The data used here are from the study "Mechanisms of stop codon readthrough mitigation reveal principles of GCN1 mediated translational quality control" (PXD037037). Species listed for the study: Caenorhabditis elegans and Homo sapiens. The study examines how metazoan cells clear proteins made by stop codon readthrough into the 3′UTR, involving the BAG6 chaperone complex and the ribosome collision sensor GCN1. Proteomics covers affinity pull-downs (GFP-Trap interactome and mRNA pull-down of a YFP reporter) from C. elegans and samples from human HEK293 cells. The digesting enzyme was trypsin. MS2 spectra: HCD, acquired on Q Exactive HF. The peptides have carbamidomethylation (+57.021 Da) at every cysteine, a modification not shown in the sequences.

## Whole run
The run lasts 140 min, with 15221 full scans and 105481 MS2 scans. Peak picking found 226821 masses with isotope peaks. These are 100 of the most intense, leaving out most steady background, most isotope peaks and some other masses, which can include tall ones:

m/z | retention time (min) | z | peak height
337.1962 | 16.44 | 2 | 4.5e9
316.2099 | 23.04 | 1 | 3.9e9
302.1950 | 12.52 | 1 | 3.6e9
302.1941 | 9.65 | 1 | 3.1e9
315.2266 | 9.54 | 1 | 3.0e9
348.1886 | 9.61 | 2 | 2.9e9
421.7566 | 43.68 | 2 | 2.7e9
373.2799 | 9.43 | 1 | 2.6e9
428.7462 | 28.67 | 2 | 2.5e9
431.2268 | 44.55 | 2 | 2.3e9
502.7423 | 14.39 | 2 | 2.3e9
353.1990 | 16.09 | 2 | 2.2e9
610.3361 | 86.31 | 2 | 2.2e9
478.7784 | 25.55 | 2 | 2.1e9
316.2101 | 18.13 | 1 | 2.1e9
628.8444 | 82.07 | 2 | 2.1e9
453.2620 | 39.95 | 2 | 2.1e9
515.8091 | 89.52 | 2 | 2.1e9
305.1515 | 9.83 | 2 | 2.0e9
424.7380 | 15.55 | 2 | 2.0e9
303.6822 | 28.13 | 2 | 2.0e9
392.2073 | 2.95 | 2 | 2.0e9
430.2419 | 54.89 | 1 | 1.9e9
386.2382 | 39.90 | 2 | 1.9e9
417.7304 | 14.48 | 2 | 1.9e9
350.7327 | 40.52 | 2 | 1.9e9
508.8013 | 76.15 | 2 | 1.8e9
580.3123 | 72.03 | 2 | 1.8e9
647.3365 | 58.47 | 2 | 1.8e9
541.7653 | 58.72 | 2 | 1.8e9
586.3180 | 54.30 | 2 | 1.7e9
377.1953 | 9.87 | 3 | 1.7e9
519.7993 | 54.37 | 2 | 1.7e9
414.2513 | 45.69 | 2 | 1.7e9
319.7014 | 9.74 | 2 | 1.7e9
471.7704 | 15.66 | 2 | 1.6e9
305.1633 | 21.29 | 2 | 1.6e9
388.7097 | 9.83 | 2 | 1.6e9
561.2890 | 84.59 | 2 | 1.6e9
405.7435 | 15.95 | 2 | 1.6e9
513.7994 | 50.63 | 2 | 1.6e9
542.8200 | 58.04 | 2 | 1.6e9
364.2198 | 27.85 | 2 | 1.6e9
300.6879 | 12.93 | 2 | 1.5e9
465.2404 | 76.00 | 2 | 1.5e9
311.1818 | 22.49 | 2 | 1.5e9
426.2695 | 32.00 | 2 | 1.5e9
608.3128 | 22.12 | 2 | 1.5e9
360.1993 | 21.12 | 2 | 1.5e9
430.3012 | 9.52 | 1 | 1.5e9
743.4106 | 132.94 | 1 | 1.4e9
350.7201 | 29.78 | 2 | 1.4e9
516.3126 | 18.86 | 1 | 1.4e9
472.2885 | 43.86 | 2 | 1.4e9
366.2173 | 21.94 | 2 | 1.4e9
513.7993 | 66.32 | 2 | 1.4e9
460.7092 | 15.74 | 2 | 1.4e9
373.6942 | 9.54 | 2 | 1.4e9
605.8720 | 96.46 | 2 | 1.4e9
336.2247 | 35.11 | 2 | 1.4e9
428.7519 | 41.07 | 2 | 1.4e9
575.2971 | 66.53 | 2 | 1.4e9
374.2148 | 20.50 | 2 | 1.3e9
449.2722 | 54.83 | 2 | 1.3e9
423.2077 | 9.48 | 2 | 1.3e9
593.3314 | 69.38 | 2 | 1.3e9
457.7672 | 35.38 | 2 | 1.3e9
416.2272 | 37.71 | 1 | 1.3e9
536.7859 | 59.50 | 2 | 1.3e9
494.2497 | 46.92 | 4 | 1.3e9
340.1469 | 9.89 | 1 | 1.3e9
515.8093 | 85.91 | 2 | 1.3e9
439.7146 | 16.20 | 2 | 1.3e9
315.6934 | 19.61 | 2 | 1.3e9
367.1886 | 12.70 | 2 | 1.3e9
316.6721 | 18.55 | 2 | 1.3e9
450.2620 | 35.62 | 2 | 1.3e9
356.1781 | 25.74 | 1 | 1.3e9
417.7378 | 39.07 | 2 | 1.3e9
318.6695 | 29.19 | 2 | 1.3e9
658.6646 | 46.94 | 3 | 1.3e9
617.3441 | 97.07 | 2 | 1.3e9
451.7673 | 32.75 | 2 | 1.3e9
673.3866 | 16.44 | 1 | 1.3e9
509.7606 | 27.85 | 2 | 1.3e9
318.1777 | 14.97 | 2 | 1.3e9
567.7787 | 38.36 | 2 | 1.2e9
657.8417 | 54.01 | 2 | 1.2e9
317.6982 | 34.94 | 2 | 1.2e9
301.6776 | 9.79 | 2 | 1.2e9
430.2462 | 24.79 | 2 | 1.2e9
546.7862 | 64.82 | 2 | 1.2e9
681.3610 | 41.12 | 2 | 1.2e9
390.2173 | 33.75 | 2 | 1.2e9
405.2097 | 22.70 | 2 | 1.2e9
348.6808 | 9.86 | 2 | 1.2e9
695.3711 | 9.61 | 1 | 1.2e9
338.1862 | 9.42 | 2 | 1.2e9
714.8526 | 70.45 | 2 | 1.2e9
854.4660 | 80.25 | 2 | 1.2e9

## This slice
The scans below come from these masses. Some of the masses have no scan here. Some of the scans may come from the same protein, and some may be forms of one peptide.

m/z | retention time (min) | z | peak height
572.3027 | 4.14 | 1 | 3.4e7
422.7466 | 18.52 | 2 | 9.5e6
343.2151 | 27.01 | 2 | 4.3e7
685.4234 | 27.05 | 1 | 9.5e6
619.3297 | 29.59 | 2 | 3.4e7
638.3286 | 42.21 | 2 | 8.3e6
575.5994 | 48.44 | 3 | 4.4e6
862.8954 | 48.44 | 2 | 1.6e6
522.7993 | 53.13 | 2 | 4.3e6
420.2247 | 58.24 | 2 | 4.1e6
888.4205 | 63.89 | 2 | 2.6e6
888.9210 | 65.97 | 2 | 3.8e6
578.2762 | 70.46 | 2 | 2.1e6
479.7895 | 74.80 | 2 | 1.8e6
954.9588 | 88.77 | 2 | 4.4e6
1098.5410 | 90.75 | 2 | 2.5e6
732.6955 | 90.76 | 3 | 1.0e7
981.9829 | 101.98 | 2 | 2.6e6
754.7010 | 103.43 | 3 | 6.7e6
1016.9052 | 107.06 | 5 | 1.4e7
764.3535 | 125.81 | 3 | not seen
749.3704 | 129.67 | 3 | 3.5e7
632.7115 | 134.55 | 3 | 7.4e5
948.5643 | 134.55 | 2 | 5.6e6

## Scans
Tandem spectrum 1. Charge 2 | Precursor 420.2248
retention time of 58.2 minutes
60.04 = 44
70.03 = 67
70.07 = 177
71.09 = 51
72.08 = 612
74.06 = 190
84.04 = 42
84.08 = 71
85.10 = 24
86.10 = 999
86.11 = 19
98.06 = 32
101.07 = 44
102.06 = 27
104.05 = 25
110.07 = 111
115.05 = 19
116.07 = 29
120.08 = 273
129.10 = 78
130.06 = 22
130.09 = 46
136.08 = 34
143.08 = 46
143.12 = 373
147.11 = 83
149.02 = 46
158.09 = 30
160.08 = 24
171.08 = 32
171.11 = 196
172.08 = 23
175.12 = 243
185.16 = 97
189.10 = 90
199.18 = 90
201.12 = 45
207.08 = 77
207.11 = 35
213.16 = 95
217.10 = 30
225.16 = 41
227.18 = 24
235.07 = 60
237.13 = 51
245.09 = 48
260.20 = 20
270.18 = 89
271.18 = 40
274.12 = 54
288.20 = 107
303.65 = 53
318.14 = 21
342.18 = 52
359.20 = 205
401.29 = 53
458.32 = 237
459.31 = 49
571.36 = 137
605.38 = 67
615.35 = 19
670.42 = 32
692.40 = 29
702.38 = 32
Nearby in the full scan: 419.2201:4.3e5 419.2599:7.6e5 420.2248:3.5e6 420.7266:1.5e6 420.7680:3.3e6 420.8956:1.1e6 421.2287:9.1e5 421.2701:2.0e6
Annotated peaks:
- 175.12: y1 +R
- 288.20: y2 +L
- 401.29: y3 +L
- 605.38: y5 +FG
- 692.40: y6 +S
- 235.07: b2 +M(+15.99)S
- 158.09: y1-NH3
- 271.18: y2-NH3
- 171.08: b2-CH4SO
- 318.14: b3-CH4SO
- 207.08: a2
- 60.04: imm S
- 86.10: imm L/I
- 104.05: imm M
- 120.08: imm F
Candidate sequences:
#1 M(+15.99)SFGLLR (firm)
Protein: Essential MCU regulator, mitochondrial (SMDT1, Q9H4I9, Homo sapiens)
Further peaks fit a co-eluting peptide: GLVLVPSR, charge 2, m/z 420.77; its peaks: b2 171.11, b3 270.18, y3 359.20, y5 571.36, y6 670.42

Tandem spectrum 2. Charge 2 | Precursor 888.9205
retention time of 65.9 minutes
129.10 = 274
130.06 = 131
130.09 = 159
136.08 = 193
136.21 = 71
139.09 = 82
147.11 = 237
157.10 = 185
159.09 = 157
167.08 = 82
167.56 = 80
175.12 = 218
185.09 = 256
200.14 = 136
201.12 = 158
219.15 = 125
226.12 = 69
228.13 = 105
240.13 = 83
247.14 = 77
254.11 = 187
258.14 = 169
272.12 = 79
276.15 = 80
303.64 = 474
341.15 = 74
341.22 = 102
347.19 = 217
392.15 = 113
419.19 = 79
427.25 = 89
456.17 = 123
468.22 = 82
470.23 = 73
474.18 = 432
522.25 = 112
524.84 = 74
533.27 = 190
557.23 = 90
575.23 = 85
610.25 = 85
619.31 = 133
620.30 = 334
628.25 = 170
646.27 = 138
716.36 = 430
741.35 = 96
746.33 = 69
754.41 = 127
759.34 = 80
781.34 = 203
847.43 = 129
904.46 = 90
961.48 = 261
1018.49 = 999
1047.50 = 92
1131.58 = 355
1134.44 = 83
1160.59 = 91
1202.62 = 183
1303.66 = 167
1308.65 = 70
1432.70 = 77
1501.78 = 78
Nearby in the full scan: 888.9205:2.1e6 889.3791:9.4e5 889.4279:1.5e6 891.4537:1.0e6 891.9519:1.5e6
Annotated peaks:
- 147.11: y1 +K
- 276.15: y2 +E
- 347.19: y3 +A
- 533.27: y4 +W
- 620.30: y5 +S
- 847.43: y8 +GGL
- 904.46: y9 +G
- 961.48: y10 +G
- 1018.49: y11 +G
- 1131.58: y12 +L
- 1202.62: y13 +A
- 1303.66: y14 +T
- 185.09: b2 +PS
- 272.12: b3 +S
- 474.18: b5 +SD
- 575.23: b6 +T
- 646.27: b7 +A
- 759.34: b8 +L
- 129.10: y1-H2O
- 130.09: y1-NH3
- 258.14: y2-H2O
- 716.36: y6-NH3
- 167.08: b2-H2O
- 254.11: b3-H2O
- 341.15: b4-H2O
- 456.17: b5-H2O
- 557.23: b6-H2O
- 628.25: b7-H2O
- 741.35: b8-H2O
- 157.10: a2
- 201.12: int LS
- 228.13: int LGG
- 159.09: imm W
Candidate sequences:
#1 PSSSDTALGGGGGLSWAEK (firm)
Protein: Cyclin-dependent kinase 13 (CDK13, Q14004, Homo sapiens)

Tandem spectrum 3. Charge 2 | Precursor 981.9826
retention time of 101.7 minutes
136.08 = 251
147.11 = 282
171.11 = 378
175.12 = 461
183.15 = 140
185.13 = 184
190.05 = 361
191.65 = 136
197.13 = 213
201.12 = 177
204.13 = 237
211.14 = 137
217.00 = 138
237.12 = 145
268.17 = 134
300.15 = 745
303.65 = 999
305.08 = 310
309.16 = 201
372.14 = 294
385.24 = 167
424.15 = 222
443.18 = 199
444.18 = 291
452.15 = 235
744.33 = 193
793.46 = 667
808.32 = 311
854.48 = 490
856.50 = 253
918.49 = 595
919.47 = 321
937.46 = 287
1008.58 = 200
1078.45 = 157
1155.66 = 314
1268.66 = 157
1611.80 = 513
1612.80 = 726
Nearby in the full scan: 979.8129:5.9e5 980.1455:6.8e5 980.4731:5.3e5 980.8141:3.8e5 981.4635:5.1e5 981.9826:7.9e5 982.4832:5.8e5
Annotated peaks:
- 147.11: y1 +K
- 204.13: y2 +G
- 793.46: y8
- 1008.58: y10 +SK
- 1155.66: y11 +F
- 190.05: b1 +(+42.01)-M(+15.99)
- 305.08: b2 +D
- 452.15: b3 +F
- 808.32: b6 +ENL
- 424.15: a3
- 309.16: int PPN
Candidate sequences:
#1 (+42.01)-M(+15.99)DFENLFSKPPNPALGK (firm)
Protein: Zinc finger CCCH domain-containing protein 8 (ZC3H8, Q8N5P1, Homo sapiens)

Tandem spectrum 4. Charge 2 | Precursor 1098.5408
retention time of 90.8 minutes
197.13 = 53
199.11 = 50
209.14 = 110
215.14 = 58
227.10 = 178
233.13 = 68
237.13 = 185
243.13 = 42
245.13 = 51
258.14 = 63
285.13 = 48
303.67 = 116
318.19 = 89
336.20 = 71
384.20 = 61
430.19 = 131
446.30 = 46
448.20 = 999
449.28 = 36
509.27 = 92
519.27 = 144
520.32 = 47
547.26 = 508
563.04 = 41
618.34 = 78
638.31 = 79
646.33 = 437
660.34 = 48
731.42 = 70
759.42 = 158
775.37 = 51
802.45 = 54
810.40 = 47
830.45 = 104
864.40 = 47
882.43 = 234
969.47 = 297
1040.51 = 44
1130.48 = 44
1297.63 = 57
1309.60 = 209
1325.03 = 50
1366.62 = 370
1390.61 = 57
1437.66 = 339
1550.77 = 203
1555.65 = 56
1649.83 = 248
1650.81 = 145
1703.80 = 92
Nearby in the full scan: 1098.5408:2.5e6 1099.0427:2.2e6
Annotated peaks:
- 509.27: y5
- 638.31: y6 +E
- 882.43: y8 +PF
- 969.47: y9 +S
- 1309.60: y12 +PQD
- 1366.62: y13 +G
- 1437.66: y14 +A
- 1649.83: y16 +VI
- 448.20: b3 +YFH
- 547.26: b4 +V
- 646.33: b5 +V
- 759.42: b6 +I
- 830.45: b7 +A
- 430.19: b3-H2O
- 1297.63: b12-NH3
- 864.40: b16-NH3²⁺
- 519.27: a4
- 618.34: a5
- 731.42: a6
- 209.14: int HV-CO
- 237.13: int HV
- 245.13: int PF
- 285.13: int FH
- 336.20: int HVV
- 384.20: int FHV
Candidate sequences:
#1 YFHVVIAGPQDSPFEGGTFK (firm)
Protein: Ubiquitin-conjugating enzyme E2 N (UBE2N, P61088, Homo sapiens)

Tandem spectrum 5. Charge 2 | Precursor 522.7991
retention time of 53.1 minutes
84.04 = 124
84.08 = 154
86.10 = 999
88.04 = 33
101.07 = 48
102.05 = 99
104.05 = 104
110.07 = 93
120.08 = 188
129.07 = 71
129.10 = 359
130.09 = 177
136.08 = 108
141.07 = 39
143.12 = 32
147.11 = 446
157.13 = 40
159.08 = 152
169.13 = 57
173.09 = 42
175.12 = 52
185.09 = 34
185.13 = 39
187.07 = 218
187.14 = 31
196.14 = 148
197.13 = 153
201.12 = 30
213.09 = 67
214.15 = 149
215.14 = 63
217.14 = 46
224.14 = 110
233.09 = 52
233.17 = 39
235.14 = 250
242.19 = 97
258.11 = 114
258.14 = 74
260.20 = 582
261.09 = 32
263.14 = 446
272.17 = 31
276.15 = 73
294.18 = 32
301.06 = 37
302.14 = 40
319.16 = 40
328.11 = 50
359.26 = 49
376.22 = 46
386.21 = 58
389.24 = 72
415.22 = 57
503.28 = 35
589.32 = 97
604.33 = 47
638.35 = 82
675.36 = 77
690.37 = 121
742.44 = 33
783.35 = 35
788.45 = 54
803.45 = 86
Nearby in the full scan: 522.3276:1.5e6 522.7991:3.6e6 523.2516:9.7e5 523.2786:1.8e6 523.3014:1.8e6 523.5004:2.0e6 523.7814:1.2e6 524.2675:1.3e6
Annotated peaks:
- 147.11: y1 +K
- 276.15: y2 +E
- 389.24: y3 +I
- 589.32: y5 +AE
- 690.37: y6 +T
- 803.45: y7 +L
- 129.10: y1-H2O
- 130.09: y1-NH3
- 258.14: y2-H2O
- 224.14: b2-H2O
- 638.35: b6-H2O
- 101.07: a1
- 214.15: a2
- 302.14: int TAE
- 415.22: int LTAE
- 84.04: imm E-H2O
- 84.08: imm K-NH3
- 86.10: imm L/I
- 102.05: imm E
Candidate sequences:
#1 QLLTAEIEK (firm)
Protein: KH domain-containing, RNA-binding, signal transduction-associated protein 1 (KHDRBS1, Q07666, Homo sapiens)

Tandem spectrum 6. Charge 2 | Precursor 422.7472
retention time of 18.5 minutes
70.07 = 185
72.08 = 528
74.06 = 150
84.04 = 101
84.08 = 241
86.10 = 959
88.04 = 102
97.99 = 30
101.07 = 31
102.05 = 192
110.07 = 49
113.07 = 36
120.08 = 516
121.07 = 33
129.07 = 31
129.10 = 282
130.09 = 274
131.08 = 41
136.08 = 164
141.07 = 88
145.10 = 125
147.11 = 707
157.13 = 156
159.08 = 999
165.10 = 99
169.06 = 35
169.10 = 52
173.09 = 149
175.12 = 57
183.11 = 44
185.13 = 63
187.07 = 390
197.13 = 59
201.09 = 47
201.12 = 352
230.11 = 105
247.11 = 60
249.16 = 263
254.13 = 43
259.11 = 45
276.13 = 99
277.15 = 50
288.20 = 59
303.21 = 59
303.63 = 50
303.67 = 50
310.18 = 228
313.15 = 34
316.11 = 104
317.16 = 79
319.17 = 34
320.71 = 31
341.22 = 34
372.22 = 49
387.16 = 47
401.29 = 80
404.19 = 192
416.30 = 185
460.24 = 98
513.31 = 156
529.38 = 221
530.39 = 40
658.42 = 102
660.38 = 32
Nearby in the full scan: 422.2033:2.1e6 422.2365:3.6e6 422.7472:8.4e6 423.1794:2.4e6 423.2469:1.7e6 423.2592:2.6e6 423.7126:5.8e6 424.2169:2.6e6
Annotated peaks:
- 147.11: y1 +K
- 303.21: y2 +R
- 416.30: y3 +L
- 529.38: y4 +I
- 658.42: y5 +E
- 187.07: b2 +DA
- 316.11: b3 +E
- 129.10: y1-H2O
- 130.09: y1-NH3
- 320.71: y5-H2O²⁺
- 169.06: b2-H2O
- 88.04: a1
- 159.08: a2
- 173.09: int AE-CO
- 201.09: int AE
- 84.04: imm E-H2O
- 84.08: imm K-NH3
- 86.10: imm L/I
- 102.05: imm E
Candidate sequences:
#1 DAEILRK (tentative)
Protein: Annexin A7 (ANXA7, P20073, Homo sapiens), if the peptide is right

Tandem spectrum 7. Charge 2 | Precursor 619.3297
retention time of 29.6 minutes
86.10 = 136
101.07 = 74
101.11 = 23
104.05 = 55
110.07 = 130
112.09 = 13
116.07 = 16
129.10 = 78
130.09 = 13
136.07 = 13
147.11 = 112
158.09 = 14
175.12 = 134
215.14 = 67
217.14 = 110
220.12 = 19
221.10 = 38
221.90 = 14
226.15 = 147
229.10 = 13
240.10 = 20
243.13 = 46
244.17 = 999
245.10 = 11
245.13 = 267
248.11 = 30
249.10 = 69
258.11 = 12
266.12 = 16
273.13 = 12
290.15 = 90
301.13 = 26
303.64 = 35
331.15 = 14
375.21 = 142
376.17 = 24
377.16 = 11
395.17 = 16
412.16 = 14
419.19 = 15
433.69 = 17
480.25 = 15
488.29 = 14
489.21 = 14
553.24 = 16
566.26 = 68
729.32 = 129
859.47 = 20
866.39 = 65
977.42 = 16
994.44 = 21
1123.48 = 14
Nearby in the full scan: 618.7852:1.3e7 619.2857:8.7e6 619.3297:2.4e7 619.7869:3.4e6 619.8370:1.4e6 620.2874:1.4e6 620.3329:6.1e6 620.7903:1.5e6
Annotated peaks: -
Candidate sequences: no confident match
A peptide near this m/z would explain some peaks: IEQHYFEDR, charge 2, m/z 618.78; its peaks: y1 175.12, b2 243.13, y2 290.15, y3 419.19, y4 566.26, y5 729.32, y7 994.44, y8 1123.48

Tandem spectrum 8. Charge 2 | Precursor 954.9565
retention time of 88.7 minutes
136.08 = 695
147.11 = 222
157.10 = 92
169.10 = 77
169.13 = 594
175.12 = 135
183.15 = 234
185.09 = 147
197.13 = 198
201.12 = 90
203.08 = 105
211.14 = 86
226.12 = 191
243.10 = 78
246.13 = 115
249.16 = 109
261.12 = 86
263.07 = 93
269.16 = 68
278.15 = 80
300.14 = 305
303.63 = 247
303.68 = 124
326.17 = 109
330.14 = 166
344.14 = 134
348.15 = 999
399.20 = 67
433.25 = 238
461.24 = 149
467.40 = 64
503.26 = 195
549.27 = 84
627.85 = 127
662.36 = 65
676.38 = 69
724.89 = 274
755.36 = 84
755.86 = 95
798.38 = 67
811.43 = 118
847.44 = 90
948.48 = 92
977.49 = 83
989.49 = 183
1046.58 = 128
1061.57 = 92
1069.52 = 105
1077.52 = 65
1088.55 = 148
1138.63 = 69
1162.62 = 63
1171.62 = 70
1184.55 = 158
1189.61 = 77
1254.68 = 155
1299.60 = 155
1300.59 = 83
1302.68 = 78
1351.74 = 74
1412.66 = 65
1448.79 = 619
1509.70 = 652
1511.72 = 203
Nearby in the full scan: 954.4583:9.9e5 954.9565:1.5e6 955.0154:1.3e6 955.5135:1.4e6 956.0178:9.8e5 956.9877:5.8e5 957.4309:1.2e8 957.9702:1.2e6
Annotated peaks:
- 147.11: y1 +K
- 278.15: y2 +M
- 549.27: y5 +GDV
- 847.44: y8 +GQL
- 948.48: y9 +T
- 1061.57: y10 +L
- 1162.62: y11 +T
- 263.07: b2 +M(+15.99)D
- 261.12: y2-NH3
Candidate sequences:
#1 M(+15.99)DGEGQLTLTGQLGDVMK (good)
Protein: Lon protease homolog 2, peroxisomal (LONP2, Q86WA8, Homo sapiens)
Further peaks fit a co-eluting peptide: SPYIPPHAALCLEVTLK, charge 2, m/z 955.01; its peaks: b2 185.09, b3 348.15, b4 461.24, y9 1046.58, y11 1254.68, y12 1351.74, y13 1448.79

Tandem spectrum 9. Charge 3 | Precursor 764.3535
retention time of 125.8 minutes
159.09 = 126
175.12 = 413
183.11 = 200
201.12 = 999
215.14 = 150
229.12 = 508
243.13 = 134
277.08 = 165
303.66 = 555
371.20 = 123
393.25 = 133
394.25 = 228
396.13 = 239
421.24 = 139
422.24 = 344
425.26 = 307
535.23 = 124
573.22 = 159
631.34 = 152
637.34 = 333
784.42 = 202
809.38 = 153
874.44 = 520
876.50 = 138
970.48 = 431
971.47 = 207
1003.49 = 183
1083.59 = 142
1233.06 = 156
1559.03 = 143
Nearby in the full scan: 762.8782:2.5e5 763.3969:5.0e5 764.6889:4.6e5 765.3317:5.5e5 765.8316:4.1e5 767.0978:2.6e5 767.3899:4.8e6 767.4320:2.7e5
Annotated peaks:
- 175.12: y1 +R
- 425.26: y3 +LH
- 637.34: y5 +PD
- 784.42: y6 +F
- 970.48: y8 +GE
- 229.12: b2 +DL
- 201.12: a2
- 215.14: int LE-CO
- 243.13: int LE
Candidate sequences:
#1 DLLEQM(+15.99)MAEMIGEFPDLHR (speculative)
#2 DLLEQMMAEM(+15.99)IGEFPDLHR (speculative)
#3 DLLEQMM(+15.99)AEMIGEFPDLHR (speculative)
The doubt is over which residue is modified.
Protein: TraB domain-containing protein (TRABD, Q9H4I3, Homo sapiens)

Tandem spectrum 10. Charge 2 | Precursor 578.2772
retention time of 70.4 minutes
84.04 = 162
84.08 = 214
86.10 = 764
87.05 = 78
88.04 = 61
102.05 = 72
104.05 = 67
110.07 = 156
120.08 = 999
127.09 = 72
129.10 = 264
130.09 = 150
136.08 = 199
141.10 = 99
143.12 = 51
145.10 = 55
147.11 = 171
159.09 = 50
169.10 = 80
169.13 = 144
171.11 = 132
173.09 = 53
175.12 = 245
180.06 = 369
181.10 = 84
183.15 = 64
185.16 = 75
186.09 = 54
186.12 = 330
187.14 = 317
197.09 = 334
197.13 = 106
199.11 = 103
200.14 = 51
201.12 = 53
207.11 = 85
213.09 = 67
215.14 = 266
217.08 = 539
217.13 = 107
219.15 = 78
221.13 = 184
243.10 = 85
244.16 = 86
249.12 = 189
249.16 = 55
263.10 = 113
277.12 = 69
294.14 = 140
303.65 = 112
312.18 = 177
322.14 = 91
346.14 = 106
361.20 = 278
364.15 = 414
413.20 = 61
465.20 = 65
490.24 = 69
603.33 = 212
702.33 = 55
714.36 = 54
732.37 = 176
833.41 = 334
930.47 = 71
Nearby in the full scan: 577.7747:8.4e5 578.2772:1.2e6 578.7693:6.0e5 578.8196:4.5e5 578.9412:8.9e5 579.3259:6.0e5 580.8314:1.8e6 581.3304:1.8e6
Annotated peaks:
- 147.11: y1 +K
- 732.37: y7
- 833.41: y8 +T
- 322.14: b3 +SFS
- 129.10: y1-H2O
- 130.09: y1-NH3
- 200.14: y2-H2O
- 201.12: y2-NH3
- 714.36: y7-H2O
- 207.11: a2
- 294.14: a3
- 84.04: imm Q-NH3
- 84.08: imm K-NH3
- 87.05: imm N
- 120.08: imm F
Candidate sequences:
#1 SFSTSAQNNAK as its M+1 isotope (tentative)
Protein: Malate dehydrogenase, mitochondrial (MDH2, P40926, Homo sapiens), if the peptide is right

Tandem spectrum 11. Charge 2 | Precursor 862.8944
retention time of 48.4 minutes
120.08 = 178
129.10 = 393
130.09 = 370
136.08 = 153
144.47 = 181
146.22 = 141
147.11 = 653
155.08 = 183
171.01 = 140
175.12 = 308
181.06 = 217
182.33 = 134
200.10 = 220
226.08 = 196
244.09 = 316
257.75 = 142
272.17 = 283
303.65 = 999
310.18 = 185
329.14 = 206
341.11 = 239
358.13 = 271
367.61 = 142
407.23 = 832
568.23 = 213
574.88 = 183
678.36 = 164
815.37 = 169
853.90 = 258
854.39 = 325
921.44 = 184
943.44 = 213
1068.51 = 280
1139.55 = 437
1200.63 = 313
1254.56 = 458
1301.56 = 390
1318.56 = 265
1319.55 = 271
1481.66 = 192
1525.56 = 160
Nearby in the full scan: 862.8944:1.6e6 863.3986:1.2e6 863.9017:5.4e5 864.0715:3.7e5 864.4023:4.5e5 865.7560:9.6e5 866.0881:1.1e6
Annotated peaks:
- 147.11: y1 +K
- 310.18: y2 +Y
- 407.23: y3 +P
- 678.36: y5 +RD
- 921.44: y7 +NE
- 1068.51: y8 +F
- 1139.55: y9 +A
- 1254.56: y10 +D
- 244.09: b2 +QD
- 358.13: b3 +N
- 1318.56: b11
- 129.10: y1-H2O
- 130.09: y1-NH3
- 226.08: b2-H2O
- 341.11: b3-NH3
- 568.23: b5-H2O
- 1301.56: b11-NH3
- 853.90: precursor-H2O²⁺
- 854.39: precursor-NH3²⁺
- 120.08: imm F
- 136.08: imm Y
Candidate sequences:
#1 QDNLDAFNERDPYK (firm)
Protein: Striatin-interacting protein 1 (STRIP1, Q5VSL9, Homo sapiens)

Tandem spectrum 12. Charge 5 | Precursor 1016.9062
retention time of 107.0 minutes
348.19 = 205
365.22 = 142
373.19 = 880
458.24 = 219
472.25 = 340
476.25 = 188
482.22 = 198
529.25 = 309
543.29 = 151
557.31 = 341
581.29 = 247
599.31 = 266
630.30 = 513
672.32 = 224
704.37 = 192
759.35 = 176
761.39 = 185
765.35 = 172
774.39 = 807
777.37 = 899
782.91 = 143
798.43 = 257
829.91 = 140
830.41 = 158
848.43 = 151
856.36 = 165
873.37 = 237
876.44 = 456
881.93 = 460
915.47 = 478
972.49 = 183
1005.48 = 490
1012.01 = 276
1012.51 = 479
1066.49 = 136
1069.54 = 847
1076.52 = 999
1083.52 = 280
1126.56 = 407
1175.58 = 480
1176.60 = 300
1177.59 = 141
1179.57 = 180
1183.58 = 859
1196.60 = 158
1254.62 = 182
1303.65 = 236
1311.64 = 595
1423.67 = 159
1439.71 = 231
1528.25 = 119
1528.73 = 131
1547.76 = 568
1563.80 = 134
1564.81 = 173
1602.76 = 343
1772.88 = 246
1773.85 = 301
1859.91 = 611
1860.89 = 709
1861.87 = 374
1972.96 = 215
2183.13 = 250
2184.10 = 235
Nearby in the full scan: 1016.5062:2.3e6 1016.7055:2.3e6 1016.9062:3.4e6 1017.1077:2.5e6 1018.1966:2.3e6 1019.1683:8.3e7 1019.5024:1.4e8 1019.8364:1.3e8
Annotated peaks:
- 1254.62: y19²⁺
- 1311.64: y20²⁺ +N
- 1859.91: b30²⁺
- 1183.58: y9-NH3
- 1602.76: y12-H2O
Candidate sequences:
#1 KHDQETLLFPAVNHFYQMTRNTYFIYLSFICFFCLTFTHK as its M+2 isotope (tentative)
Protein: Serpentine Receptor, class Z (srz-72, Q5WRK8, Caenorhabditis elegans), if the peptide is right

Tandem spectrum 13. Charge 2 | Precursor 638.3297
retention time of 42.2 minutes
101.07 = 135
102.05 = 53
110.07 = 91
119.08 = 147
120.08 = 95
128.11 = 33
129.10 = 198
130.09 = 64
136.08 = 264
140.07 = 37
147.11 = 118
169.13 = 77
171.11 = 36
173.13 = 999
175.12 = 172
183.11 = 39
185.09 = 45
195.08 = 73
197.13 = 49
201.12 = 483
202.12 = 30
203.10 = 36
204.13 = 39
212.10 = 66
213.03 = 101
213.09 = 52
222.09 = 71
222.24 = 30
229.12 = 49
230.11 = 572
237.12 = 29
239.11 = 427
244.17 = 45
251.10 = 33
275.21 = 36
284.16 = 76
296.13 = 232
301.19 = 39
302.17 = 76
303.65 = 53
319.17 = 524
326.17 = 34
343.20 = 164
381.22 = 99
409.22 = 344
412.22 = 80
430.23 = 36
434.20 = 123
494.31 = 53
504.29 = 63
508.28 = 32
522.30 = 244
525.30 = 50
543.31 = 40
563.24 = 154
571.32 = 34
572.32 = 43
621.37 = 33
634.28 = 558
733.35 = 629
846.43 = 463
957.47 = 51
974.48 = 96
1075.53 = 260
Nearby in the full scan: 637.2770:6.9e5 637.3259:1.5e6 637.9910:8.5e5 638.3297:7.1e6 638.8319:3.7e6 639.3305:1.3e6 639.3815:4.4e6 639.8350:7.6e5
Annotated peaks:
- 175.12: y1 +R
- 319.17: y3 +GS
- 434.20: y4 +D
- 563.24: y5 +E
- 634.28: y6 +A
- 733.35: y7 +V
- 846.43: y8 +L
- 974.48: y9 +Q
- 1075.53: y10 +T
- 201.12: b2 +TV
- 302.17: b3 +T
- 430.23: b4 +Q
- 543.31: b5 +L
- 957.47: y9-NH3
- 183.11: b2-H2O
- 284.16: b3-H2O
- 412.22: b4-H2O
- 525.30: b5-H2O
- 173.13: a2
- 171.11: int VA
- 212.10: int TQ-H2O
- 230.11: int TQ
- 343.20: int TQL
- 101.07: imm Q
- 102.05: imm E
Candidate sequences:
#1 TVTQLVAEDGSR (firm)
Protein: TraB domain-containing protein (TRABD, Q9H4I3, Homo sapiens)

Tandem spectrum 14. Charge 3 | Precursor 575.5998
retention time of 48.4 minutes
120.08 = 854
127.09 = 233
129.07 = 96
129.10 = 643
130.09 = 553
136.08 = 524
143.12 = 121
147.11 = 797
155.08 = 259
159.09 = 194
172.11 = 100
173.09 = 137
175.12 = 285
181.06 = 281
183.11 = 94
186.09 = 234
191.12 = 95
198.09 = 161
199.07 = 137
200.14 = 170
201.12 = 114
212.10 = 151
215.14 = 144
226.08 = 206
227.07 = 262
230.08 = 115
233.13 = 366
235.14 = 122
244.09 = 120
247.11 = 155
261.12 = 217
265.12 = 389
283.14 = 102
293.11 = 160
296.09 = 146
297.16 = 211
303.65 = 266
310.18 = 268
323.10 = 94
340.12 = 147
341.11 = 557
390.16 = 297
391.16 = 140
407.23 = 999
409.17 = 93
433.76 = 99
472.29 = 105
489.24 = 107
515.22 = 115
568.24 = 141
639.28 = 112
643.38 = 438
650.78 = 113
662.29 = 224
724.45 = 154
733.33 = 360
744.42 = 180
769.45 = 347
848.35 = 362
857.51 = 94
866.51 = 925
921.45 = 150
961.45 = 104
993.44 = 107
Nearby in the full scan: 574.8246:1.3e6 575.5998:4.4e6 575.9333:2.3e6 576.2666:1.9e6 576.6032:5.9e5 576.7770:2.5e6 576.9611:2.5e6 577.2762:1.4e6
The same neutral mass as scan 11, at another charge and at about the same time. Shared peaks include scan 11's b2, y1, y2, y3 and y7.
Annotated peaks:
- 147.11: y1 +K
- 310.18: y2 +Y
- 407.23: y3 +P
- 921.45: y7
- 244.09: b2 +QD
- 129.10: y1-H2O
- 130.09: y1-NH3
- 226.08: b2-H2O
- 227.07: b2-NH3
- 340.12: b3-H2O
- 341.11: b3-NH3
- 568.24: b5-H2O
- 639.28: b6-H2O
- 650.78: b11-H2O²⁺
- 391.16: int FNE
- 515.22: int NERD
- 120.08: imm F
- 136.08: imm Y
Candidate sequences:
#1 QDNLDAFNERDPYK (good)
Protein: Striatin-interacting protein 1 (STRIP1, Q5VSL9, Homo sapiens)
Further peaks fit a co-eluting peptide: GPQPPTVSPIR, charge 2, m/z 574.82; its peaks: b2 155.08, y1 175.12, b3 283.14, y4 472.29, y7 769.45, y8 866.51

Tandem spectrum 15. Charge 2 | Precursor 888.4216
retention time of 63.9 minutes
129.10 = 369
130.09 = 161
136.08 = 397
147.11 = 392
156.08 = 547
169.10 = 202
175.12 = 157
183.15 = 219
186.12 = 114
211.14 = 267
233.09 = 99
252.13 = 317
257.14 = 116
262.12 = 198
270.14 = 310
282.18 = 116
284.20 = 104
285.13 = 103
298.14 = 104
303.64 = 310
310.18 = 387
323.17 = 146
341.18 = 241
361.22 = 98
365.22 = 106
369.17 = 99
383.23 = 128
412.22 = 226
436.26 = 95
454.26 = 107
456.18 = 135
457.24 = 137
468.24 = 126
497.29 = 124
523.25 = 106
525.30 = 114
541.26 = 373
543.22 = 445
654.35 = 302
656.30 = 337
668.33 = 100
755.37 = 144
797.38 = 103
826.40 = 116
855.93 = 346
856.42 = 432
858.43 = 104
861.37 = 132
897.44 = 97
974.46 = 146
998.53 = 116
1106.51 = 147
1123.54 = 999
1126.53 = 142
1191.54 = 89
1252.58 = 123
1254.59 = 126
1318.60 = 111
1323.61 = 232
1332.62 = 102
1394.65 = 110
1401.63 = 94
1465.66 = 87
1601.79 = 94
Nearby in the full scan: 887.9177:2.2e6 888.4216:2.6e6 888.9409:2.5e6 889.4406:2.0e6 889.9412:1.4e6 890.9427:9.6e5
Annotated peaks:
- 147.11: y1 +K
- 310.18: y2 +Y
- 457.24: y3 +F
- 861.37: b7
- 974.46: b8 +L
- 1318.60: b11 +SEQ
- 1465.66: b12 +F
- 129.10: y1-H2O
- 130.09: y1-NH3
- 897.44: y7-NH3
- 797.38: b7-CH4SO
- 1126.53: b10-CH4SO
- 1254.59: b11-CH4SO
- 136.08: imm Y
Candidate sequences:
#1 M(+15.99)REELGELSEQFYK as its M+1 isotope (fair)
Protein: Lon protease homolog 2, peroxisomal (LONP2, Q86WA8, Homo sapiens), if the peptide is right

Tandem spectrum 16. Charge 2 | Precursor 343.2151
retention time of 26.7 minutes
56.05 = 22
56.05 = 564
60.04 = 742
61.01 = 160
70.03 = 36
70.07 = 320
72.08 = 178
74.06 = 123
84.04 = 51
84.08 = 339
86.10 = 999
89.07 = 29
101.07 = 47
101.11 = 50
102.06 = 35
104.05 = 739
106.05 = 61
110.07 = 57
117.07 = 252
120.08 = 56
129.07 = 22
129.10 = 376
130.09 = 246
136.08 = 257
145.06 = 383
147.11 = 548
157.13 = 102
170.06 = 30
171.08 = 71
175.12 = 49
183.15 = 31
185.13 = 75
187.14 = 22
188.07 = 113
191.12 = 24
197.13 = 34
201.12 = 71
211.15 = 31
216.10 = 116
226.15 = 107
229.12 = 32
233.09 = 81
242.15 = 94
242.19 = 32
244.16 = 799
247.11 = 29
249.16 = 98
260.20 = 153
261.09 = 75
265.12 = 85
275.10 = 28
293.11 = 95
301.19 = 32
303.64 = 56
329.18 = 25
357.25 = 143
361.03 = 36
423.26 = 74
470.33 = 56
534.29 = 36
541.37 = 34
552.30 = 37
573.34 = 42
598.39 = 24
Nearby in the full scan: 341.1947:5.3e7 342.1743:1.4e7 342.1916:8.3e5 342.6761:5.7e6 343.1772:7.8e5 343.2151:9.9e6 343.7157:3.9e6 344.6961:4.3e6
Annotated peaks:
- 147.11: y1 +K
- 244.16: y2 +P
- 357.25: y3 +L
- 470.33: y4 +I
- 541.37: y5 +A
- 598.39: y6 +G
- 145.06: b2 +SG
- 216.10: b3 +A
- 329.18: b4 +I
- 129.10: y1-H2O
- 130.09: y1-NH3
- 226.15: y2-H2O
- 60.04: a1
- 117.07: a2
- 301.19: a4
- 101.07: int GA-CO
- 129.07: int GA
- 157.13: int AI-CO
- 183.15: int LP-CO
- 185.13: int AI
- 211.15: int LP
- 242.15: int GAI
- 70.07: imm P
- 84.08: imm K-NH3
- 86.10: imm L/I
- 101.11: imm K
Candidate sequences:
#1 SGAILPK (firm)
Protein: Essential MCU regulator, mitochondrial (SMDT1, Q9H4I9, Homo sapiens)

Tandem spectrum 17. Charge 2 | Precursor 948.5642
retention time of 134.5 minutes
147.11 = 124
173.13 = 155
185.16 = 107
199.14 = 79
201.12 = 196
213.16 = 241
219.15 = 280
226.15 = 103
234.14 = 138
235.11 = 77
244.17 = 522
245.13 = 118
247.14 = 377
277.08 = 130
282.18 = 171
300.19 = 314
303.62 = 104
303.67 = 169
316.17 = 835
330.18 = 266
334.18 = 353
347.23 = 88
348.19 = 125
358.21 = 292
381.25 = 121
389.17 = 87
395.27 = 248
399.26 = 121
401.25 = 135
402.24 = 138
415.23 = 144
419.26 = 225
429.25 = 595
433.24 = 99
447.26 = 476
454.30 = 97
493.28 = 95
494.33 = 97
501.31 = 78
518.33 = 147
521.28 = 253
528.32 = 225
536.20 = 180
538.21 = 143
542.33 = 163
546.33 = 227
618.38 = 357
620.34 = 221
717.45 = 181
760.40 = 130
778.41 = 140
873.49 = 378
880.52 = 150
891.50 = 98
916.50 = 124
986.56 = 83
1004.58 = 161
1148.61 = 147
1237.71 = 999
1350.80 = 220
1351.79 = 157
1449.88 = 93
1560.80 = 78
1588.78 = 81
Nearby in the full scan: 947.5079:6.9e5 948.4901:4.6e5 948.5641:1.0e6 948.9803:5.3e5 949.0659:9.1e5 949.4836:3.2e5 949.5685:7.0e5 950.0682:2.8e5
Annotated peaks:
- 147.11: y1 +K
- 234.14: y2 +S
- 347.23: y3 +I
- 618.38: y6 +GTL
- 717.45: y7 +V
- 880.52: y8 +Y
- 1237.71: y11 +PFL
- 1350.80: y12 +I
- 1449.88: y13 +V
- 247.14: b2 +VF
- 334.18: b3 +S
- 447.26: b4 +I
- 546.33: b5 +V
- 316.17: b3-H2O
- 429.25: b4-H2O
- 528.32: b5-H2O
- 219.15: a2
- 419.26: a4
- 518.33: a5
- 173.13: int SI-CO
- 185.16: int IV-CO
- 201.12: int SI
- 213.16: int IV
- 235.11: int FS
- 245.13: int PF
- 282.18: int SIV-H2O
- 300.19: int SIV
- 330.18: int FSI-H2O
- 348.19: int FSI
- 358.21: int IPF
- 433.24: int LYVG
- 521.28: int PFLY
- 620.34: int PFLYV
Candidate sequences:
#1 VFSIVIPFLYVGTLISK (firm)
Protein: Essential MCU regulator, mitochondrial (SMDT1, Q9H4I9, Homo sapiens)

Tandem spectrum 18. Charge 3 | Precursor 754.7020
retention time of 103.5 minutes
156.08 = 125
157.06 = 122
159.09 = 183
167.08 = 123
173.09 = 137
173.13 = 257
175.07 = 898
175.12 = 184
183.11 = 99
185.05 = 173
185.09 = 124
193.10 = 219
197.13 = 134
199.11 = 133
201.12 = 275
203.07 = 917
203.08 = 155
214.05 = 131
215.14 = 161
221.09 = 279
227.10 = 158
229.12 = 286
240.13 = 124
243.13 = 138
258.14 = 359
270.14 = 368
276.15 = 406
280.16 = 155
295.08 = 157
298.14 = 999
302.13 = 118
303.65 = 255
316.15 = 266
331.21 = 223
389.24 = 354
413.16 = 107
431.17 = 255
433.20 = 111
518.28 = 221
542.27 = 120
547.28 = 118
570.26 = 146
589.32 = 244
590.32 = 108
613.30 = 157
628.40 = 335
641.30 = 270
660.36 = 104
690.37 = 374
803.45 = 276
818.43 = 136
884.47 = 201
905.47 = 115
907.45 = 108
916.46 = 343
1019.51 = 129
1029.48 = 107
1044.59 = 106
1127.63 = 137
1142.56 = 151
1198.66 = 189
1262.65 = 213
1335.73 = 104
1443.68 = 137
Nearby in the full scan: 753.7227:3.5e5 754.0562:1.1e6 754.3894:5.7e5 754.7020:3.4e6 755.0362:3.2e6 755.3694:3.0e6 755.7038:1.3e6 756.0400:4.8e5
Against scan 5, this peptide measures about 1217.50 Da heavier. The peaks in common include scan 5's y2, y3, y5, y6 and y7.
Annotated peaks:
- 276.15: y2 +EK
- 389.24: y3 +I
- 518.28: y4 +E
- 589.32: y5 +A
- 690.37: y6 +T
- 803.45: y7 +L
- 1044.59: y9 +QL
- 1262.65: y11 +AM(+15.99)
- 916.46: y16²⁺
- 203.07: b2 +DS
- 316.15: b3 +L
- 431.17: b4 +D
- 258.14: y2-H2O
- 1127.63: y10-CH4SO
- 1198.66: y11-CH4SO
- 1335.73: y12-CH4SO
- 884.47: y16-CH4SO²⁺
- 907.45: y16-H2O²⁺
- 185.05: b2-H2O
- 298.14: b3-H2O
- 413.16: b4-H2O
- 175.07: a2
- 167.08: int PS-H2O
- 173.09: int TA
- 173.13: int SL-CO
- 183.11: int SL-H2O
- 185.09: int PS
- 197.13: int LT-H2O
- 201.12: int SL
- 215.14: int LT
- 229.12: int LD
- 243.13: int EI
- 302.13: int TAE
- 433.20: int PSFT
- 570.26: int PSFTH
- 641.30: int PSFTHA
Candidate sequences:
#1 DSLDPSFTHAM(+15.99)QLLTAEIEK (firm)
Protein: KH domain-containing, RNA-binding, signal transduction-associated protein 1 (KHDRBS1, Q07666, Homo sapiens)

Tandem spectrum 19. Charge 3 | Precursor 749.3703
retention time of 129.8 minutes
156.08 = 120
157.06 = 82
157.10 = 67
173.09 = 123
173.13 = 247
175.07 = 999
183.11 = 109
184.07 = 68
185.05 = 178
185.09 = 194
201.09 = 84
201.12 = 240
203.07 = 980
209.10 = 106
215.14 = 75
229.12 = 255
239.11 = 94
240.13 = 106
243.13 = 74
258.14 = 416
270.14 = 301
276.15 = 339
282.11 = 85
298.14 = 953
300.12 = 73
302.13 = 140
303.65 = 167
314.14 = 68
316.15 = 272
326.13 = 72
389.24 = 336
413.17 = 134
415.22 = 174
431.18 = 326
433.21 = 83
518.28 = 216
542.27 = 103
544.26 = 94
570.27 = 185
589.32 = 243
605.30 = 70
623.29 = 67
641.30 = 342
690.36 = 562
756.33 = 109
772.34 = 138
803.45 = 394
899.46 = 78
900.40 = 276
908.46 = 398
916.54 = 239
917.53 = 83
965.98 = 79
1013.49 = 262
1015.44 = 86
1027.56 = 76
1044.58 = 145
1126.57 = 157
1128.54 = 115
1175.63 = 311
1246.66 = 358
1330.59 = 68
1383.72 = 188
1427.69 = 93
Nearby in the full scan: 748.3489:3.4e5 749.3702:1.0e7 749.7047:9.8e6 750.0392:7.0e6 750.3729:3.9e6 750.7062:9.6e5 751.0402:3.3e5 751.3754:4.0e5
Against scan 18, the neutral mass is about 16.00 Da lighter. The peaks in common include scan 18's b4, y2, y3, y4, y5, y6, y7 and y9. Shifted by that mass, divided by the ion's charge: that scan's y11 to 1246.66, y16²⁺ to 908.46.
Annotated peaks:
- 276.15: y2 +EK
- 389.24: y3 +I
- 518.28: y4 +E
- 589.32: y5 +A
- 690.36: y6 +T
- 803.45: y7 +L
- 916.54: y8 +L
- 1044.58: y9 +Q
- 1175.63: y10 +M
- 1246.66: y11 +A
- 1383.72: y12 +H
- 908.46: y16²⁺
- 965.98: y17²⁺ +D
- 203.07: b2 +DS
- 316.15: b3 +L
- 431.18: b4 +D
- 258.14: y2-H2O
- 1027.56: y9-NH3
- 899.46: y16-H2O²⁺
- 185.05: b2-H2O
- 298.14: b3-H2O
- 413.17: b4-H2O
- 175.07: a2
- 157.10: int PS-CO
- 173.09: int TA
- 173.13: int SL-CO
- 183.11: int SL-H2O
- 185.09: int PS
- 201.09: int AE
- 201.12: int SL
- 209.10: int HA
- 215.14: int LT
- 229.12: int LD
- 239.11: int TH
- 243.13: int EI
- 282.11: int DPS-H2O
- 300.12: int DPS
- 302.13: int TAE
- 415.22: int LTAE
- 433.21: int PSFT
- 570.27: int PSFTH
- 641.30: int PSFTHA
Candidate sequences:
#1 DSLDPSFTHAMQLLTAEIEK (firm)
Protein: KH domain-containing, RNA-binding, signal transduction-associated protein 1 (KHDRBS1, Q07666, Homo sapiens)

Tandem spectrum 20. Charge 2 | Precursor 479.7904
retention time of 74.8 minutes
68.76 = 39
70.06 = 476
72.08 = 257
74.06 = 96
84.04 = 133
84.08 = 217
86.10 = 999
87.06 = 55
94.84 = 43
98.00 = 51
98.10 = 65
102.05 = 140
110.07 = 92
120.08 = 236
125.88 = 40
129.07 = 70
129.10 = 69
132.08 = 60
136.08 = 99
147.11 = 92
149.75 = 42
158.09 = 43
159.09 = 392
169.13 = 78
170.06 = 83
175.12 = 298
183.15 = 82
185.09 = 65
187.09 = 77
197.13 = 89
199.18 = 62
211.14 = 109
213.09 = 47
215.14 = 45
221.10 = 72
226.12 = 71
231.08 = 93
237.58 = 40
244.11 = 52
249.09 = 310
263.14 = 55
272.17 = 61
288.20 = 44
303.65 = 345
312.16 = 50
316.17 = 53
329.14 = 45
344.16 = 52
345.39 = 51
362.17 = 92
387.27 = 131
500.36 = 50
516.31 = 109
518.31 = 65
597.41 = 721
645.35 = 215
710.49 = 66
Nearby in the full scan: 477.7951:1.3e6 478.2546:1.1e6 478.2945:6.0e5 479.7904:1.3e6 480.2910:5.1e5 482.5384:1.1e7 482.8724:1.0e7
Annotated peaks:
- 175.12: y1 +R
- 387.27: y3 +LV
- 500.36: y4 +L
- 597.41: y5 +P
- 710.49: y6 +I
- 249.09: b2 +M(+15.99)T
- 362.17: b3 +I
- 158.09: y1-NH3
- 185.09: b2-CH4SO
- 231.08: b2-H2O
- 344.16: b3-H2O
- 221.10: a2
- 183.15: int IP-CO
- 197.13: int TI-H2O
- 211.14: int IP
- 215.14: int TI
- 70.06: imm P
- 72.08: imm V
- 74.06: imm T
- 86.10: imm L/I
Candidate sequences:
#1 M(+15.99)TIPLLVR (firm)
Protein: Lon protease homolog 2, peroxisomal (LONP2, Q86WA8, Homo sapiens)

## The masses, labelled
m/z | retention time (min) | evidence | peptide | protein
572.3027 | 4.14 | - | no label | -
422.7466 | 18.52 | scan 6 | DAEILRK (uncertain) | ANXA7, if the peptide is right
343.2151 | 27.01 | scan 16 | SGAILPK | SMDT1
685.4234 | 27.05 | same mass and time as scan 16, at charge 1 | SGAILPK | SMDT1
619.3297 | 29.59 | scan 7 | no label | -
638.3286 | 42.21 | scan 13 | TVTQLVAEDGSR | TRABD
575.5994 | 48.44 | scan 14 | QDNLDAFNERDPYK | STRIP1
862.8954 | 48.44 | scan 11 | QDNLDAFNERDPYK | STRIP1
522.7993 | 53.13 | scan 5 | QLLTAEIEK | KHDRBS1
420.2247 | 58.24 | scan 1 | M(+15.99)SFGLLR | SMDT1
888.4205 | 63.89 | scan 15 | M(+15.99)REELGELSEQFYK as its M+1 isotope (uncertain) | LONP2, if the peptide is right
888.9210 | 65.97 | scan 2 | PSSSDTALGGGGGLSWAEK | CDK13
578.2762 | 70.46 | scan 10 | SFSTSAQNNAK as its M+1 isotope (uncertain) | MDH2, if the peptide is right
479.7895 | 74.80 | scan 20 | M(+15.99)TIPLLVR | LONP2
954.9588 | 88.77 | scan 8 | M(+15.99)DGEGQLTLTGQLGDVMK | LONP2
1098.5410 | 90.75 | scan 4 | YFHVVIAGPQDSPFEGGTFK | UBE2N
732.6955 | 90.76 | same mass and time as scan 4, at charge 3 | YFHVVIAGPQDSPFEGGTFK | UBE2N
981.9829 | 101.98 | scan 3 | (+42.01)-M(+15.99)DFENLFSKPPNPALGK | ZC3H8
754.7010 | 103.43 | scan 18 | DSLDPSFTHAM(+15.99)QLLTAEIEK | KHDRBS1
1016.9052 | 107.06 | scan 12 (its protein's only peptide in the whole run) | KHDQETLLFPAVNHFYQMTRNTYFIYLSFICFFCLTFTHK as its M+2 isotope (only a guess) | srz-72, if the peptide is right (rests on one peptide)
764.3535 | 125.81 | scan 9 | DLLEQM(+15.99)MAEMIGEFPDLHR (site uncertain) | TRABD
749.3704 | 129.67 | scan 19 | DSLDPSFTHAMQLLTAEIEK | KHDRBS1
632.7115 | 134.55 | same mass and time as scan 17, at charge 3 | VFSIVIPFLYVGTLISK | SMDT1
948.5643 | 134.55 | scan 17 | VFSIVIPFLYVGTLISK | SMDT1

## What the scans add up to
- Scans 1, 16 and 17: 3 peptides of Essential MCU regulator, mitochondrial (SMDT1, Q9H4I9, Homo sapiens). These scans cover residues 53-59 and 63-86 of its 107 residues.
- Scans 5, 18 and 19: 2 peptides of KH domain-containing, RNA-binding, signal transduction-associated protein 1 (KHDRBS1, Q07666, Homo sapiens). These scans cover residues 112-131 of its 443 residues.
- Scans 8 and 20: 2 peptides of Lon protease homolog 2, peroxisomal (LONP2, Q86WA8, Homo sapiens). These scans cover residues 213-220 and 677-694 of its 852 residues. Scan 15 may belong here too.
- Scans 9 and 13: 2 peptides of TraB domain-containing protein (TRABD, Q9H4I3, Homo sapiens). These scans cover residues 63-74 and 235-253 of its 376 residues.